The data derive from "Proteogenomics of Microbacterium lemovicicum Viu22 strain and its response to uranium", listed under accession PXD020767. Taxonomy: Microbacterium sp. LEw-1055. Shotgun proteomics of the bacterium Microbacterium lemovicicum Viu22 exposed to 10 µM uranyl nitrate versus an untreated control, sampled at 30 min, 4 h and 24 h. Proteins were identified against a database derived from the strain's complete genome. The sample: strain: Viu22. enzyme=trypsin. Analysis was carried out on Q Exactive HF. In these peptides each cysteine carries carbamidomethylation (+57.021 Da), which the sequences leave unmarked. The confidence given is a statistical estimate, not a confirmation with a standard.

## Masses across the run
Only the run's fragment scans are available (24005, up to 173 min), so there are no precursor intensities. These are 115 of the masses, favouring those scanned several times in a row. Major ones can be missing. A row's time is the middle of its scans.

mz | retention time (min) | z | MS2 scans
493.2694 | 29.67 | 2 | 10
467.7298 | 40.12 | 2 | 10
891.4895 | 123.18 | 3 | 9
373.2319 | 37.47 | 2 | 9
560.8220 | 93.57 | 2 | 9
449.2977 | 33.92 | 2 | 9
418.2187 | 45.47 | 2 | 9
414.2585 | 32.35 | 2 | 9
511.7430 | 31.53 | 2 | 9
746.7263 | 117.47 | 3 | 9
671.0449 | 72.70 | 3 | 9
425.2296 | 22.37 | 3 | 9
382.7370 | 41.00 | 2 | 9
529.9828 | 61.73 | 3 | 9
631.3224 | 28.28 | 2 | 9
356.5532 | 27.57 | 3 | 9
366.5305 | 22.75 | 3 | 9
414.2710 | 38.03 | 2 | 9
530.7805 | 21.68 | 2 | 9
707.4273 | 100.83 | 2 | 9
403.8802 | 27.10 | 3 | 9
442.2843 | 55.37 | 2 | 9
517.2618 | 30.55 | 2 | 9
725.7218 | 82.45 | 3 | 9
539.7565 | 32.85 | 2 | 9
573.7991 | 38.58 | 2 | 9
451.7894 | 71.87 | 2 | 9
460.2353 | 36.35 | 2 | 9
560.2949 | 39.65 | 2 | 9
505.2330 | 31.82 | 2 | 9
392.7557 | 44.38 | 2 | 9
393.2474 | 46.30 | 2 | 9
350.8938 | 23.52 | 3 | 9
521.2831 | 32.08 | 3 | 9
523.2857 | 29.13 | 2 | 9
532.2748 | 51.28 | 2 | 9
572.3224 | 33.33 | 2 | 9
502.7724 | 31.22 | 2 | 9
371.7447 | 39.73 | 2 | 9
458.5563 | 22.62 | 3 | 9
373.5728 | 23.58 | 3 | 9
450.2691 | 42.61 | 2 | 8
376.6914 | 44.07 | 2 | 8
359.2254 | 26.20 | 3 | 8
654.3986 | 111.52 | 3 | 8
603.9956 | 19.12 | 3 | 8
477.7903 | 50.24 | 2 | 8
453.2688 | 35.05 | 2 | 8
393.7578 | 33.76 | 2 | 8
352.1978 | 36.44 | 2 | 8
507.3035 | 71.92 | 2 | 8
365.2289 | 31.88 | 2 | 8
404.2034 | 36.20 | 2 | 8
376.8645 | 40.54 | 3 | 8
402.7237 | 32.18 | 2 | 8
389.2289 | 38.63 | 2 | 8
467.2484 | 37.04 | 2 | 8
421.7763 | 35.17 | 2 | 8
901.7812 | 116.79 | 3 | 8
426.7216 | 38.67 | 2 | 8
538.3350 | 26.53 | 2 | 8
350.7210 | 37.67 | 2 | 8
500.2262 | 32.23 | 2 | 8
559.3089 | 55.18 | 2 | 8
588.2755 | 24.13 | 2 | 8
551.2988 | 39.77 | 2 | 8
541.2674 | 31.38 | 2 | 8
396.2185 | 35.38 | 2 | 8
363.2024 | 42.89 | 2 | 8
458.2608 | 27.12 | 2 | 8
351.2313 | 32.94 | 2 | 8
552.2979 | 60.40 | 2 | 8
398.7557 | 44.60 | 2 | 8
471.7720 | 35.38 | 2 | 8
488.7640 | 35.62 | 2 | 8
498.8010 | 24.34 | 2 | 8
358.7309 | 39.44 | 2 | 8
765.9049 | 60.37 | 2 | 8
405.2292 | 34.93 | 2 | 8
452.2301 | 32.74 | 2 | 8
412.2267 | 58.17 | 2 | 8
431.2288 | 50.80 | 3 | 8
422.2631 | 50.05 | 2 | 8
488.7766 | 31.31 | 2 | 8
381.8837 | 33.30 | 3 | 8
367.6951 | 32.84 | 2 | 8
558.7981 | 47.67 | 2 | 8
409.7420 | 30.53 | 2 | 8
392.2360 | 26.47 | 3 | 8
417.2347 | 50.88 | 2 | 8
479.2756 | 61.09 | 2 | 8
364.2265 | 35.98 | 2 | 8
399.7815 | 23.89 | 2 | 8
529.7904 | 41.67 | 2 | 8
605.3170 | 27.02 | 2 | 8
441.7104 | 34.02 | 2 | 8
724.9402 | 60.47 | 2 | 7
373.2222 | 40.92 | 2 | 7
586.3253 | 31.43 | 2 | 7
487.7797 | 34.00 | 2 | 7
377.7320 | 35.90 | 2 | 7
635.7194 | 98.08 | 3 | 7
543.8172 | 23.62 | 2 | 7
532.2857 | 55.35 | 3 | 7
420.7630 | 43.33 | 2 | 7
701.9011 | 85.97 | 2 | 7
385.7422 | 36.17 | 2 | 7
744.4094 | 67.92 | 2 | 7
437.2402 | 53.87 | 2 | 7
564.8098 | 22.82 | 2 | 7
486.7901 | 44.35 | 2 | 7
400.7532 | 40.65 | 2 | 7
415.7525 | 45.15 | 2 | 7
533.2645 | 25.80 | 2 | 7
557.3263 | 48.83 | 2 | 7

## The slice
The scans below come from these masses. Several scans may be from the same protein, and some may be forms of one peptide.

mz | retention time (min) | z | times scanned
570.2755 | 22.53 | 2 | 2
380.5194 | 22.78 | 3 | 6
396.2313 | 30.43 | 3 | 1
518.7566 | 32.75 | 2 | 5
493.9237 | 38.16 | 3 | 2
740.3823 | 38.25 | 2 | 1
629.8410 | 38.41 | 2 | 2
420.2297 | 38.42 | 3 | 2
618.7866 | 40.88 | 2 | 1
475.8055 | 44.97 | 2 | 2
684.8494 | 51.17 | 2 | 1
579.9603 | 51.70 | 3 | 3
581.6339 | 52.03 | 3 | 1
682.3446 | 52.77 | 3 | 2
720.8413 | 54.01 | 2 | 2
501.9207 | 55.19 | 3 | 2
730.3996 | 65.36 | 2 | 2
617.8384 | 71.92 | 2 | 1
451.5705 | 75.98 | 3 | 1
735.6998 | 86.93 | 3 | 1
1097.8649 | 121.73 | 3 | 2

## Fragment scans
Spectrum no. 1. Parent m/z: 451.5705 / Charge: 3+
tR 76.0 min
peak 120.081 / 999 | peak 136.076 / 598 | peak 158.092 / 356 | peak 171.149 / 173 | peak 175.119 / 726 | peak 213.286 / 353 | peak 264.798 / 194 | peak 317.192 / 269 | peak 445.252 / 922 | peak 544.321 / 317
Fragment assignments: 120.081 [immonium F]; 158.092 [y1-NH3]; 175.119 [y1]; 317.192 [y3]; 445.252 [y4]; 544.321 [y5]
Ranked matches:
1. FGFTADAVVQAAR	probable

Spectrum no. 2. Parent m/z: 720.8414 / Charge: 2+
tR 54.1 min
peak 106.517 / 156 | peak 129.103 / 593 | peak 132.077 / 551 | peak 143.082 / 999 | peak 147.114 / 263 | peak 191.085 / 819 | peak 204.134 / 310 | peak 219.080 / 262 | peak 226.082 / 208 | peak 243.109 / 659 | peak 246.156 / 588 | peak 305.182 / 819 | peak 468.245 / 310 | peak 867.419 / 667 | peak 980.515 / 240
Fragment assignments: 129.103 [y1-H2O]; 147.114 [y1]; 191.085 [a2]; 204.134 [y2]; 219.080 [b2]; 243.109 [internal-NQ]; 305.182 [y3]; 468.245 [y4]; 867.419 [y8]; 980.515 [y9]
Ranked matches:
1. SMNQLGNDLYTGK	confident

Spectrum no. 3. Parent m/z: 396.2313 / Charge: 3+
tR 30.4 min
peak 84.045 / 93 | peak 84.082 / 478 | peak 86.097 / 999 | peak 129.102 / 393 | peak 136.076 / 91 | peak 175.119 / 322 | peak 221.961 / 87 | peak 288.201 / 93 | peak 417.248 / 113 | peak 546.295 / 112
Fragment assignments: 84.045 [immonium E-H2O]; 84.082 [immonium K-NH3]; 86.097 [immonium L/I]; 175.119 [y1]; 288.201 [y2]; 417.248 [y3]; 546.295 [y4]
Ranked matches:
1. KVVSNIEEIR	probable

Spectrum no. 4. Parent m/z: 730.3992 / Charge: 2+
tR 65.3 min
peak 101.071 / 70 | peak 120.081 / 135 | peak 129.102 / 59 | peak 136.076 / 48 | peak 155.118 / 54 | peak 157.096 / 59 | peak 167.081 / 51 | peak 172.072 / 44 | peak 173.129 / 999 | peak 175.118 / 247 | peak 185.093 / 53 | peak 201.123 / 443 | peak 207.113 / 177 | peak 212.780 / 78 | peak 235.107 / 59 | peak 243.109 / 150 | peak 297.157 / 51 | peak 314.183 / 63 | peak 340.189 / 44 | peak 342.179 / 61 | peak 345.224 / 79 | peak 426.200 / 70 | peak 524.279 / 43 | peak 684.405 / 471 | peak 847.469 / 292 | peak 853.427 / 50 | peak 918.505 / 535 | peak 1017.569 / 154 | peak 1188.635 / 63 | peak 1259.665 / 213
Fragment assignments: 136.076 [immonium Y]; 172.072 [internal-GN]; 173.129 [a2]; 175.118 [y1]; 201.123 [b2]; 207.113 [internal-AY-CO]; 235.107 [internal-AY]; 243.109 [internal-AGN]; 340.189 [internal-PLE]; 342.179 [internal-VAGN]; 345.224 [y3]; 426.200 [b5-NH3]; 524.279 [b6-H2O]; 684.405 [y6]; 847.469 [y7]; 918.505 [y8]; 1017.569 [y9]; 1188.635 [y11]; 1259.665 [y12]
Ranked matches:
1. TVAGNVAYPLEVAR	confident

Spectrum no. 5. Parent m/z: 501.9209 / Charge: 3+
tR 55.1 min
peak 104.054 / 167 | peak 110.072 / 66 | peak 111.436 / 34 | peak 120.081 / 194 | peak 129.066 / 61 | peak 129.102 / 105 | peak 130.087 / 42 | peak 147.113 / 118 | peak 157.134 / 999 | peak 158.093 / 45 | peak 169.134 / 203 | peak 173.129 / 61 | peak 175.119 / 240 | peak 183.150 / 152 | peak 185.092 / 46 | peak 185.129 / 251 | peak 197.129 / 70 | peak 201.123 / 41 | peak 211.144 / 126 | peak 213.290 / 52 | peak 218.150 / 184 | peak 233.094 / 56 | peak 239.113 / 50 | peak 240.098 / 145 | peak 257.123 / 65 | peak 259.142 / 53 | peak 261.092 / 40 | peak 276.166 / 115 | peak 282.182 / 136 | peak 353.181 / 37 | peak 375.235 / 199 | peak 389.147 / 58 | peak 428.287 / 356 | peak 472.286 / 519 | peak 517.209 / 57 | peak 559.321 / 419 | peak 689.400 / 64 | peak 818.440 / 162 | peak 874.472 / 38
Fragment assignments: 104.054 [immonium M]; 158.093 [y1-NH3]; 175.119 [y1]; 233.094 [a2]; 259.142 [y2-NH3]; 261.092 [b2]; 276.166 [y2]; 375.235 [y3]; 389.147 [b3]; 472.286 [y4]; 517.209 [b4]; 559.321 [y5]; 874.472 [y8]
Ranked matches:
1. MEQQIDSLSPVTR	confident

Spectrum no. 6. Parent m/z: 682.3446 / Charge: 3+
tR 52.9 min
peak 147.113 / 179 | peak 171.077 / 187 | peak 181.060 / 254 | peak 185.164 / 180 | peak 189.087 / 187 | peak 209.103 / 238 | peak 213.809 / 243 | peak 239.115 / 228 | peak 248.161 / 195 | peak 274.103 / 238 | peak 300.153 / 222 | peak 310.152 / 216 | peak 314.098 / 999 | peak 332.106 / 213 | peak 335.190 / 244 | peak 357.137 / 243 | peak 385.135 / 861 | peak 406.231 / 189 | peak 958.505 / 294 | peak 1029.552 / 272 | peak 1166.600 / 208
Fragment assignments: 147.113 [y1]; 189.087 [a2]; 209.103 [internal-HA]; 248.161 [y2]; 274.103 [internal-SDA]; 300.153 [internal-DAI]; 310.152 [internal-THA]; 314.098 [b3-H2O]; 332.106 [b3]; 335.190 [y3]; 385.135 [b4-H2O]; 406.231 [y4]; 958.505 [y10]; 1029.552 [y11]; 1166.600 [y12]
Ranked matches:
1. ESDAIVYTHAGPEVAVASTK	probable

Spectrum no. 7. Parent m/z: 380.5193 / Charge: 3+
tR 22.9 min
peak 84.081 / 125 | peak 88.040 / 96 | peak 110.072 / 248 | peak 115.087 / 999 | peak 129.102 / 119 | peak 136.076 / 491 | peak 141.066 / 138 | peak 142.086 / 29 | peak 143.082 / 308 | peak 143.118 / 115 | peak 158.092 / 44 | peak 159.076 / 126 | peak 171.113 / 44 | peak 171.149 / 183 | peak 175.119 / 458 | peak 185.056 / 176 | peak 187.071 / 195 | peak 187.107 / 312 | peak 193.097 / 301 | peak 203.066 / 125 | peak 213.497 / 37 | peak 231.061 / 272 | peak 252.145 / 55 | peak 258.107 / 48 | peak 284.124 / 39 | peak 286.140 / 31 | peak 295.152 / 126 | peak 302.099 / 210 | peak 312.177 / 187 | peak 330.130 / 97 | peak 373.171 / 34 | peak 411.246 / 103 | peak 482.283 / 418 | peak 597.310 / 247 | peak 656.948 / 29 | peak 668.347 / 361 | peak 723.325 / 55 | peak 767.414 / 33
Fragment assignments: 88.040 [immonium D]; 110.072 [immonium H]; 115.087 [a2]; 143.082 [b2]; 143.118 [internal-VA-CO]; 158.092 [y1-NH3]; 159.076 [internal-AD-CO]; 171.113 [internal-VA]; 175.119 [y1]; 187.071 [internal-AD]; 203.066 [internal-DD-CO]; 231.061 [internal-DD]; 258.107 [b3]; 286.140 [internal-DVA]; 295.152 [y2-NH3]; 302.099 [internal-ADD]; 312.177 [y2]; 330.130 [internal-DDV]; 411.246 [y3]; 482.283 [y4]; 597.310 [y5]; 668.347 [y6]; 767.414 [y7]
Ranked matches:
1. AADDVADAVHR	confident

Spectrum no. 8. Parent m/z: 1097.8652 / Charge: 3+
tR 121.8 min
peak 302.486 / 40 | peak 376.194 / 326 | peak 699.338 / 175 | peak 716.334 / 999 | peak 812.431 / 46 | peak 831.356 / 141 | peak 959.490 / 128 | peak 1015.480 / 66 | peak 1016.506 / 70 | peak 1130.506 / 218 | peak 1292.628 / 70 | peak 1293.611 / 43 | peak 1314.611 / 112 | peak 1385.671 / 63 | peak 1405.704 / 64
Fragment assignments: 376.194 [y4]; 699.338 [b6]; 716.334 [y7]; 812.431 [b7]; 831.356 [y8]; 959.490 [b8]; 1015.480 [y10]; 1016.506 [b9]; 1130.506 [y11]; 1292.628 [b11]; 1314.611 [y13]; 1385.671 [y14]; 1405.704 [b12]
Ranked matches:
1. IRENADLFGFELTGDEVAAIDALDPQDGSGR	probable

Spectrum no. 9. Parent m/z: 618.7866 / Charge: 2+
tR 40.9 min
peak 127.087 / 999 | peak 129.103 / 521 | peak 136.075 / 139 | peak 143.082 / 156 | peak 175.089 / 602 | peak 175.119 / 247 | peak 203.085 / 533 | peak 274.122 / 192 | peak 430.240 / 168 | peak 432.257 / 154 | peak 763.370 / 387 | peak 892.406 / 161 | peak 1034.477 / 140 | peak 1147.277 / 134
Fragment assignments: 143.082 [internal-AA]; 175.089 [a2]; 175.119 [y1]; 203.085 [b2]; 274.122 [b3]; 430.240 [y4]; 763.370 [y7]; 892.406 [y8]
Ranked matches:
1. AMAAEGFESPAR	confident

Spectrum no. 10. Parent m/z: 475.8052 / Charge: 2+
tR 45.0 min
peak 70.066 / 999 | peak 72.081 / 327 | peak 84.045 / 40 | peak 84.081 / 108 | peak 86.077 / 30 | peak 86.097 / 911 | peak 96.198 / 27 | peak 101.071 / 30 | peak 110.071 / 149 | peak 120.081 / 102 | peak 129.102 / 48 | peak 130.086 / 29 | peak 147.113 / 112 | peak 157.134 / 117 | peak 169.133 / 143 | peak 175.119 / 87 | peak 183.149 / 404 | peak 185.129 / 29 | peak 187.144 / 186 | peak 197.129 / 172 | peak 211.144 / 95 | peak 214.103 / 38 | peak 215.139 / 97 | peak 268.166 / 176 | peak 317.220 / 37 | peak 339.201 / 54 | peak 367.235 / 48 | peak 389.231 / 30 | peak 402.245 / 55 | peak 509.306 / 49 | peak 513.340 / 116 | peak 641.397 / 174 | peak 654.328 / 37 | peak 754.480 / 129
Fragment assignments: 70.066 [immonium P]; 72.081 [immonium V]; 84.081 [immonium K-NH3]; 86.097 [immonium L/I]; 129.102 [y1-H2O]; 130.086 [y1-NH3]; 147.113 [y1]; 169.133 [a2]; 183.149 [internal-PL-CO]; 197.129 [b2]; 211.144 [internal-PL]; 268.166 [internal-PLG]; 317.220 [y3]; 339.201 [internal-PLGA]; 367.235 [b4]; 513.340 [y5]; 641.397 [y7]; 754.480 [y8]
Ranked matches:
1. VPLGAPVAVK	confident

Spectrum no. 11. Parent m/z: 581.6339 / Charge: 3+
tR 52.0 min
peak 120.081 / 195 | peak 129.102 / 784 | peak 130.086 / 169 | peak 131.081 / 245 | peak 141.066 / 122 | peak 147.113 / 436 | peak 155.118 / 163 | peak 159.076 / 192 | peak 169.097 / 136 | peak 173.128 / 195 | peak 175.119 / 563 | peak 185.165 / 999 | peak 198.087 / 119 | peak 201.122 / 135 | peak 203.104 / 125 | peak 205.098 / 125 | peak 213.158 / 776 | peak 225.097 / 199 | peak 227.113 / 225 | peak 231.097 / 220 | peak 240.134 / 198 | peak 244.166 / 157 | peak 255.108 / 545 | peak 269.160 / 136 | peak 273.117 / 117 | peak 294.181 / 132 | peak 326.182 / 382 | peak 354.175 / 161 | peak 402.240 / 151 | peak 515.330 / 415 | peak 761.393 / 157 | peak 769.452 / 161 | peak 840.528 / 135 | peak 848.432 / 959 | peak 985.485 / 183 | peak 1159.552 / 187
Fragment assignments: 175.119 [y1]; 255.108 [b4-H2O]; 273.117 [b4]; 354.175 [b5-H2O]; 402.240 [y3]; 515.330 [y4]; 761.393 [y6]; 848.432 [y7]; 985.485 [y8]; 1159.552 [y10]
Ranked matches:
1. GGGTVIVSSHSMDLVQR	confident

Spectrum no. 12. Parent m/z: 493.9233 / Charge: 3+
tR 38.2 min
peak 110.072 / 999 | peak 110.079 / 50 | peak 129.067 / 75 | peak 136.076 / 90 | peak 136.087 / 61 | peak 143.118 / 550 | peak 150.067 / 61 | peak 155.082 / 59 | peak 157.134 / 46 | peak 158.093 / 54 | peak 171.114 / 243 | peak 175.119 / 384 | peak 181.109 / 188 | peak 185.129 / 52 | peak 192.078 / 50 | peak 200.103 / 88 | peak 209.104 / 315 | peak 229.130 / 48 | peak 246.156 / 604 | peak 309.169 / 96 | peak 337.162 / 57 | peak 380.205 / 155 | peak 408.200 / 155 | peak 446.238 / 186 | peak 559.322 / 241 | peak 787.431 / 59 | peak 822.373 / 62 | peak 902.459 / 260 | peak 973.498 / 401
Fragment assignments: 110.072 [immonium H]; 129.067 [internal-AG]; 143.118 [a2]; 157.134 [internal-LA-CO]; 158.093 [y1-NH3]; 171.114 [b2]; 175.119 [y1]; 181.109 [internal-AH-CO]; 185.129 [internal-LA]; 200.103 [internal-AGA]; 209.104 [internal-AH]; 229.130 [y2-NH3]; 246.156 [y2]; 337.162 [internal-GAAH]; 446.238 [y4]; 559.322 [y5]; 787.431 [y7]; 822.373 [b9]; 902.459 [y8]; 973.498 [y9]
Ranked matches:
1. VAGAAHADEVLAEAR	confident

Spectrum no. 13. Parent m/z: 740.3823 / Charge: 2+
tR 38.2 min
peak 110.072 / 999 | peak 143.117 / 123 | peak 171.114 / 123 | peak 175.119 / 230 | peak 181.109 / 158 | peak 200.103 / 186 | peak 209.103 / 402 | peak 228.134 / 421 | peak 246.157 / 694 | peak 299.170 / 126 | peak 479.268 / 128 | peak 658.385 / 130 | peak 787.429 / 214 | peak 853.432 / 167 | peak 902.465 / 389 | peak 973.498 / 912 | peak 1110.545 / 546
Same neutral mass as scan 12, at another charge and at about the same time. Recurring here: that scan's b2, y1, y2, y7, y8 and y9.
Fragment assignments: 110.072 [immonium H]; 143.117 [a2]; 171.114 [b2]; 175.119 [y1]; 181.109 [internal-AH-CO]; 200.103 [internal-AGA]; 209.103 [internal-AH]; 228.134 [b3]; 246.157 [y2]; 299.170 [b4]; 658.385 [y6]; 787.429 [y7]; 902.465 [y8]; 973.498 [y9]; 1110.545 [y10]
Ranked matches:
1. VAGAAHADEVLAEAR	confident

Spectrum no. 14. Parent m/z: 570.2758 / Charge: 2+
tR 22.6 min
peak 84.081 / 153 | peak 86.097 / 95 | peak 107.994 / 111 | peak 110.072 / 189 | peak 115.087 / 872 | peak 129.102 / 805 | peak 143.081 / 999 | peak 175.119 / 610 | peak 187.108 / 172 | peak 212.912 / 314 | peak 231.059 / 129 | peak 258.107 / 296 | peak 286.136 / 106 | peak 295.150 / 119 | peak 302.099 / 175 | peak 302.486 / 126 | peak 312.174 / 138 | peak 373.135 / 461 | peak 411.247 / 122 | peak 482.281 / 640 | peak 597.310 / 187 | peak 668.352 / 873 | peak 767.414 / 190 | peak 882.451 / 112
The same neutral mass as scan 7, in a different charge state and at about the same time. Shared peaks include scan 7's b3, y1, y2, y3, y4, y5, y6 and y7.
Fragment assignments: 110.072 [immonium H]; 115.087 [a2]; 143.081 [b2]; 175.119 [y1]; 231.059 [internal-DD]; 258.107 [b3]; 295.150 [y2-NH3]; 302.099 [internal-ADD]; 312.174 [y2]; 373.135 [b4]; 411.247 [y3]; 482.281 [y4]; 597.310 [y5]; 668.352 [y6]; 767.414 [y7]; 882.451 [y8]
Ranked matches:
1. AADDVADAVHR	confident

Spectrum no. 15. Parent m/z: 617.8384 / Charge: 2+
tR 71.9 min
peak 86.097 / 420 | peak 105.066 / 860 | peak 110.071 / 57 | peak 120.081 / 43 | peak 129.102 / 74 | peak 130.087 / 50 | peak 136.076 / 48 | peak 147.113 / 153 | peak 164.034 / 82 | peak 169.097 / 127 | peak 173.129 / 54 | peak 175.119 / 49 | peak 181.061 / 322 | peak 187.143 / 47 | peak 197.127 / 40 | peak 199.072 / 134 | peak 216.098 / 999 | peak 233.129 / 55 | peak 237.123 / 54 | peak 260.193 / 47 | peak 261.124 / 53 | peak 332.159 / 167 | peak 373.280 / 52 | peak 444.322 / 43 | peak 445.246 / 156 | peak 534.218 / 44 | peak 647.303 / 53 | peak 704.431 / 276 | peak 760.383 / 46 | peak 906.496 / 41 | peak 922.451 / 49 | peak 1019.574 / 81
Fragment assignments: 86.097 [immonium L/I]; 129.102 [y1-H2O]; 130.087 [y1-NH3]; 136.076 [immonium Y]; 147.113 [y1]; 199.072 [b2-NH3]; 216.098 [b2]; 233.129 [internal-PY-CO]; 260.193 [y2]; 261.124 [internal-PY]; 332.159 [internal-PYA]; 373.280 [y3]; 444.322 [y4]; 445.246 [internal-PYAL]; 704.431 [y6]; 906.496 [y8]; 1019.574 [y9]
Ranked matches:
1. SQISDPYALLK	confident

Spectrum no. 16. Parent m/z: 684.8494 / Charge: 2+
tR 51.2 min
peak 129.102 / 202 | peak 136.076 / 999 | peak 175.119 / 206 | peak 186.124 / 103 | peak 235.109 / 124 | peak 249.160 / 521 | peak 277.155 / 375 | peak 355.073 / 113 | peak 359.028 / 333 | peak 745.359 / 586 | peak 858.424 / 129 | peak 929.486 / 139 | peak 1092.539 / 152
Fragment assignments: 136.076 [immonium Y]; 175.119 [y1]; 235.109 [internal-YA]; 249.160 [a2]; 277.155 [b2]; 745.359 [y8]; 929.486 [y10]; 1092.539 [y11]
Ranked matches:
1. YIYAIGGNAEAAR	probable

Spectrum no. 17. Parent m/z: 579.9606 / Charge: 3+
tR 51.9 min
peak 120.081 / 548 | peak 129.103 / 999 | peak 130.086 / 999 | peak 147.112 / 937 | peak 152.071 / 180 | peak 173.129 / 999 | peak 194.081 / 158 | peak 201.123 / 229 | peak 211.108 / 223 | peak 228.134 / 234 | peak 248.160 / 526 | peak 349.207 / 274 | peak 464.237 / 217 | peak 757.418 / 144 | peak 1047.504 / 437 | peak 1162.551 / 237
Fragment assignments: 120.081 [immonium F]; 129.103 [y1-H2O]; 130.086 [y1-NH3]; 147.112 [y1]; 173.129 [internal-SI-CO]; 201.123 [internal-SI]; 211.108 [b2-NH3]; 228.134 [b2]; 248.160 [y2]; 349.207 [y3]; 464.237 [y4]
Ranked matches:
1. VQSIADREIFDDTTK	probable

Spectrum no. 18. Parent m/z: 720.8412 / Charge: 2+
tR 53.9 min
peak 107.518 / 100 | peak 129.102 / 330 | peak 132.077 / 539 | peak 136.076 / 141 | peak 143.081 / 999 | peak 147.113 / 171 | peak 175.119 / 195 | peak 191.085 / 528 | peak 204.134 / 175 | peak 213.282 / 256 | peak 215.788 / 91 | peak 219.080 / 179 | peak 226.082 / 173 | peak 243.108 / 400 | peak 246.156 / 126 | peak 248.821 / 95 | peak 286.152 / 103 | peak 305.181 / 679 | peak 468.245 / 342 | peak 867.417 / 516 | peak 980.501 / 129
Same precursor as scan 2 and at about the same time. Shared peaks include scan 2's b2, y1, y2, y3, y4, y8 and y9.
Fragment assignments: 129.102 [y1-H2O]; 136.076 [immonium Y]; 147.113 [y1]; 191.085 [a2]; 204.134 [y2]; 219.080 [b2]; 243.108 [internal-NQ]; 305.181 [y3]; 468.245 [y4]; 867.417 [y8]; 980.501 [y9]
Ranked matches:
1. SMNQLGNDLYTGK	confident

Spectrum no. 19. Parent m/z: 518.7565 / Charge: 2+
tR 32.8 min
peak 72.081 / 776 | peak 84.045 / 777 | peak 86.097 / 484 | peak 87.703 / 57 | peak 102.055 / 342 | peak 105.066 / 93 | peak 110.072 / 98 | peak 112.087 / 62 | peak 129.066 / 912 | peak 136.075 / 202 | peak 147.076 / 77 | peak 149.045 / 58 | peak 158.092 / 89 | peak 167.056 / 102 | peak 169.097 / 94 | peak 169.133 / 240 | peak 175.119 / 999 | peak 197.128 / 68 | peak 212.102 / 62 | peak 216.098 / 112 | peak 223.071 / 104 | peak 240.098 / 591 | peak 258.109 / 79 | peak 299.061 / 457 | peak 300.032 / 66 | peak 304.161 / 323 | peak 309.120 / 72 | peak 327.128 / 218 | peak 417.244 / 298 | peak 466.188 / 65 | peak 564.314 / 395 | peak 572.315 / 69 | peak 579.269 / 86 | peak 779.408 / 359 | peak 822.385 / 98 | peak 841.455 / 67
Fragment assignments: 84.045 [immonium E-H2O]; 86.097 [immonium L/I]; 102.055 [a1]; 112.087 [immonium R-NH3]; 158.092 [y1-NH3]; 175.119 [y1]; 216.098 [internal-QS]; 240.098 [b2-H2O]; 258.109 [b2]; 304.161 [y2]; 327.128 [b3-H2O]; 417.244 [y3]; 564.314 [y4]; 779.408 [y6]
Ranked matches:
1. EQSQFLER	confident

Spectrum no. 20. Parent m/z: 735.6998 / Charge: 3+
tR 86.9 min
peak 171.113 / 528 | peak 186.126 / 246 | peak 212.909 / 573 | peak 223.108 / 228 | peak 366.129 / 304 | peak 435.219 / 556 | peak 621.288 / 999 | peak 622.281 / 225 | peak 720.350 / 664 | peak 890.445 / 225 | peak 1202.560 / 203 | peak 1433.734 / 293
Fragment assignments: 171.113 [b2]; 366.129 [internal-SYD]; 435.219 [y5]; 621.288 [y7]; 720.350 [y8]; 890.445 [y10]; 1202.560 [b11]; 1433.734 [y15]
Ranked matches:
1. GISYDVHPGEFLGIVGESGSGK	probable

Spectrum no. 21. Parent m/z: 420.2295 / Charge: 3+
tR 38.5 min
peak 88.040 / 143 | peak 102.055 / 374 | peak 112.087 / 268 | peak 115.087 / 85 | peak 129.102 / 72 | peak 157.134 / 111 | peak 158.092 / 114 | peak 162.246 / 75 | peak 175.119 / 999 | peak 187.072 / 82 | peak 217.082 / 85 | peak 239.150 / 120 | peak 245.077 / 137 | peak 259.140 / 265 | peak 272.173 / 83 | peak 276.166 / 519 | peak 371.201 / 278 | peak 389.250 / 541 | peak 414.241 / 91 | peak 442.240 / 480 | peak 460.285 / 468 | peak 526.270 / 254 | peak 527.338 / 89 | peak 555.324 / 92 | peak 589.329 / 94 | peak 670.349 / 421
Fragment assignments: 88.040 [immonium D]; 102.055 [immonium E]; 112.087 [immonium R-NH3]; 158.092 [y1-NH3]; 175.119 [y1]; 187.072 [internal-DA]; 217.082 [internal-DE-CO]; 239.150 [b2-NH3]; 245.077 [internal-DE]; 259.140 [y2-NH3]; 276.166 [y2]; 371.201 [b3]; 389.250 [y3]; 442.240 [b4]; 460.285 [y4]; 555.324 [b5]; 589.329 [y5]; 670.349 [b6]
Ranked matches:
1. VRDALDEAITR	confident

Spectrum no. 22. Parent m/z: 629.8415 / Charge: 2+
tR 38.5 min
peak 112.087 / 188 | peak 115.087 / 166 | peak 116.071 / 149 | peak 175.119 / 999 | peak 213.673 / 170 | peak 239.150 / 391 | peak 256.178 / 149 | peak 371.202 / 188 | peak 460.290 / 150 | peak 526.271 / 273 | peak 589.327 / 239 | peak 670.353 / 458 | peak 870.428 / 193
The same neutral mass as scan 21, in a different charge state and at about the same time. Recurring here: scan 21's b3, b6, y1, y4 and y5.
Fragment assignments: 112.087 [immonium R-NH3]; 175.119 [y1]; 239.150 [b2-NH3]; 256.178 [b2]; 371.202 [b3]; 460.290 [y4]; 589.327 [y5]; 670.353 [b6]; 870.428 [b8]
Ranked matches:
1. VRDALDEAITR	confident

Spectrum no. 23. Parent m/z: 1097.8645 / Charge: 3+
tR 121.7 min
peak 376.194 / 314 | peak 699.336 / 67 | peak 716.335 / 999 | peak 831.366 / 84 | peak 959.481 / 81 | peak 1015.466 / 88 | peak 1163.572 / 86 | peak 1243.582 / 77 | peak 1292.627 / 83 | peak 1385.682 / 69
The same precursor as scan 8 and at about the same time. The peaks in common include that scan's b6, b8, b11, y4, y7, y8, y10 and y14.
Fragment assignments: 376.194 [y4]; 699.336 [b6]; 716.335 [y7]; 831.366 [y8]; 959.481 [b8]; 1015.466 [y10]; 1163.572 [b10]; 1243.582 [y12]; 1292.627 [b11]; 1385.682 [y14]
Ranked matches:
1. IRENADLFGFELTGDEVAAIDALDPQDGSGR	probable

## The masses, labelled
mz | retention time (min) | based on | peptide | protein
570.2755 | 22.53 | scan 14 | AADDVADAVHR | -
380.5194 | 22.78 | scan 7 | AADDVADAVHR | -
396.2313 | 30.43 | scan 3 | KVVSNIEEIR | Glutamine--fructose-6-phosphate aminotransferase [isomerizing] (A0A4Y3QIX3)
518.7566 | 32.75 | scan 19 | EQSQFLER | -
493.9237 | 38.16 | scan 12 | VAGAAHADEVLAEAR | -
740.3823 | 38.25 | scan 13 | VAGAAHADEVLAEAR | -
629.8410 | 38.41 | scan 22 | VRDALDEAITR | -
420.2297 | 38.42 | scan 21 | VRDALDEAITR | -
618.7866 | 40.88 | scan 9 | AMAAEGFESPAR | -
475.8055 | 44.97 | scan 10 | VPLGAPVAVK | -
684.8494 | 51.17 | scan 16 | YIYAIGGNAEAAR | -
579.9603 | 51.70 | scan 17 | VQSIADREIFDDTTK | Succinate dehydrogenase iron-sulfur subunit (A0ACD4B9V7)
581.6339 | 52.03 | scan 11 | GGGTVIVSSHSMDLVQR | -
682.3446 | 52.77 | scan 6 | ESDAIVYTHAGPEVAVASTK | Glutamine--fructose-6-phosphate aminotransferase [isomerizing] (A0A4Y3QIX3)
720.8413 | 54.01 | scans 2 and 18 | SMNQLGNDLYTGK | -
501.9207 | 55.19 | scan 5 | MEQQIDSLSPVTR | -
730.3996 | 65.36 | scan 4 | TVAGNVAYPLEVAR | -
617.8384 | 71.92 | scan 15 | SQISDPYALLK | -
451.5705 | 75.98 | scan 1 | FGFTADAVVQAAR | -
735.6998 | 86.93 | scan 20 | GISYDVHPGEFLGIVGESGSGK | -
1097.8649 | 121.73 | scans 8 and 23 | IRENADLFGFELTGDEVAAIDALDPQDGSGR | -

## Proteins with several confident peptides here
- Scans 3 and 6: 2 peptides of Glutamine--fructose-6-phosphate aminotransferase [isomerizing] (glmS_1, A0A4Y3QIX3, Microbacterium testaceum). These scans cover residues 386-405 and 536-545 of its 616 residues.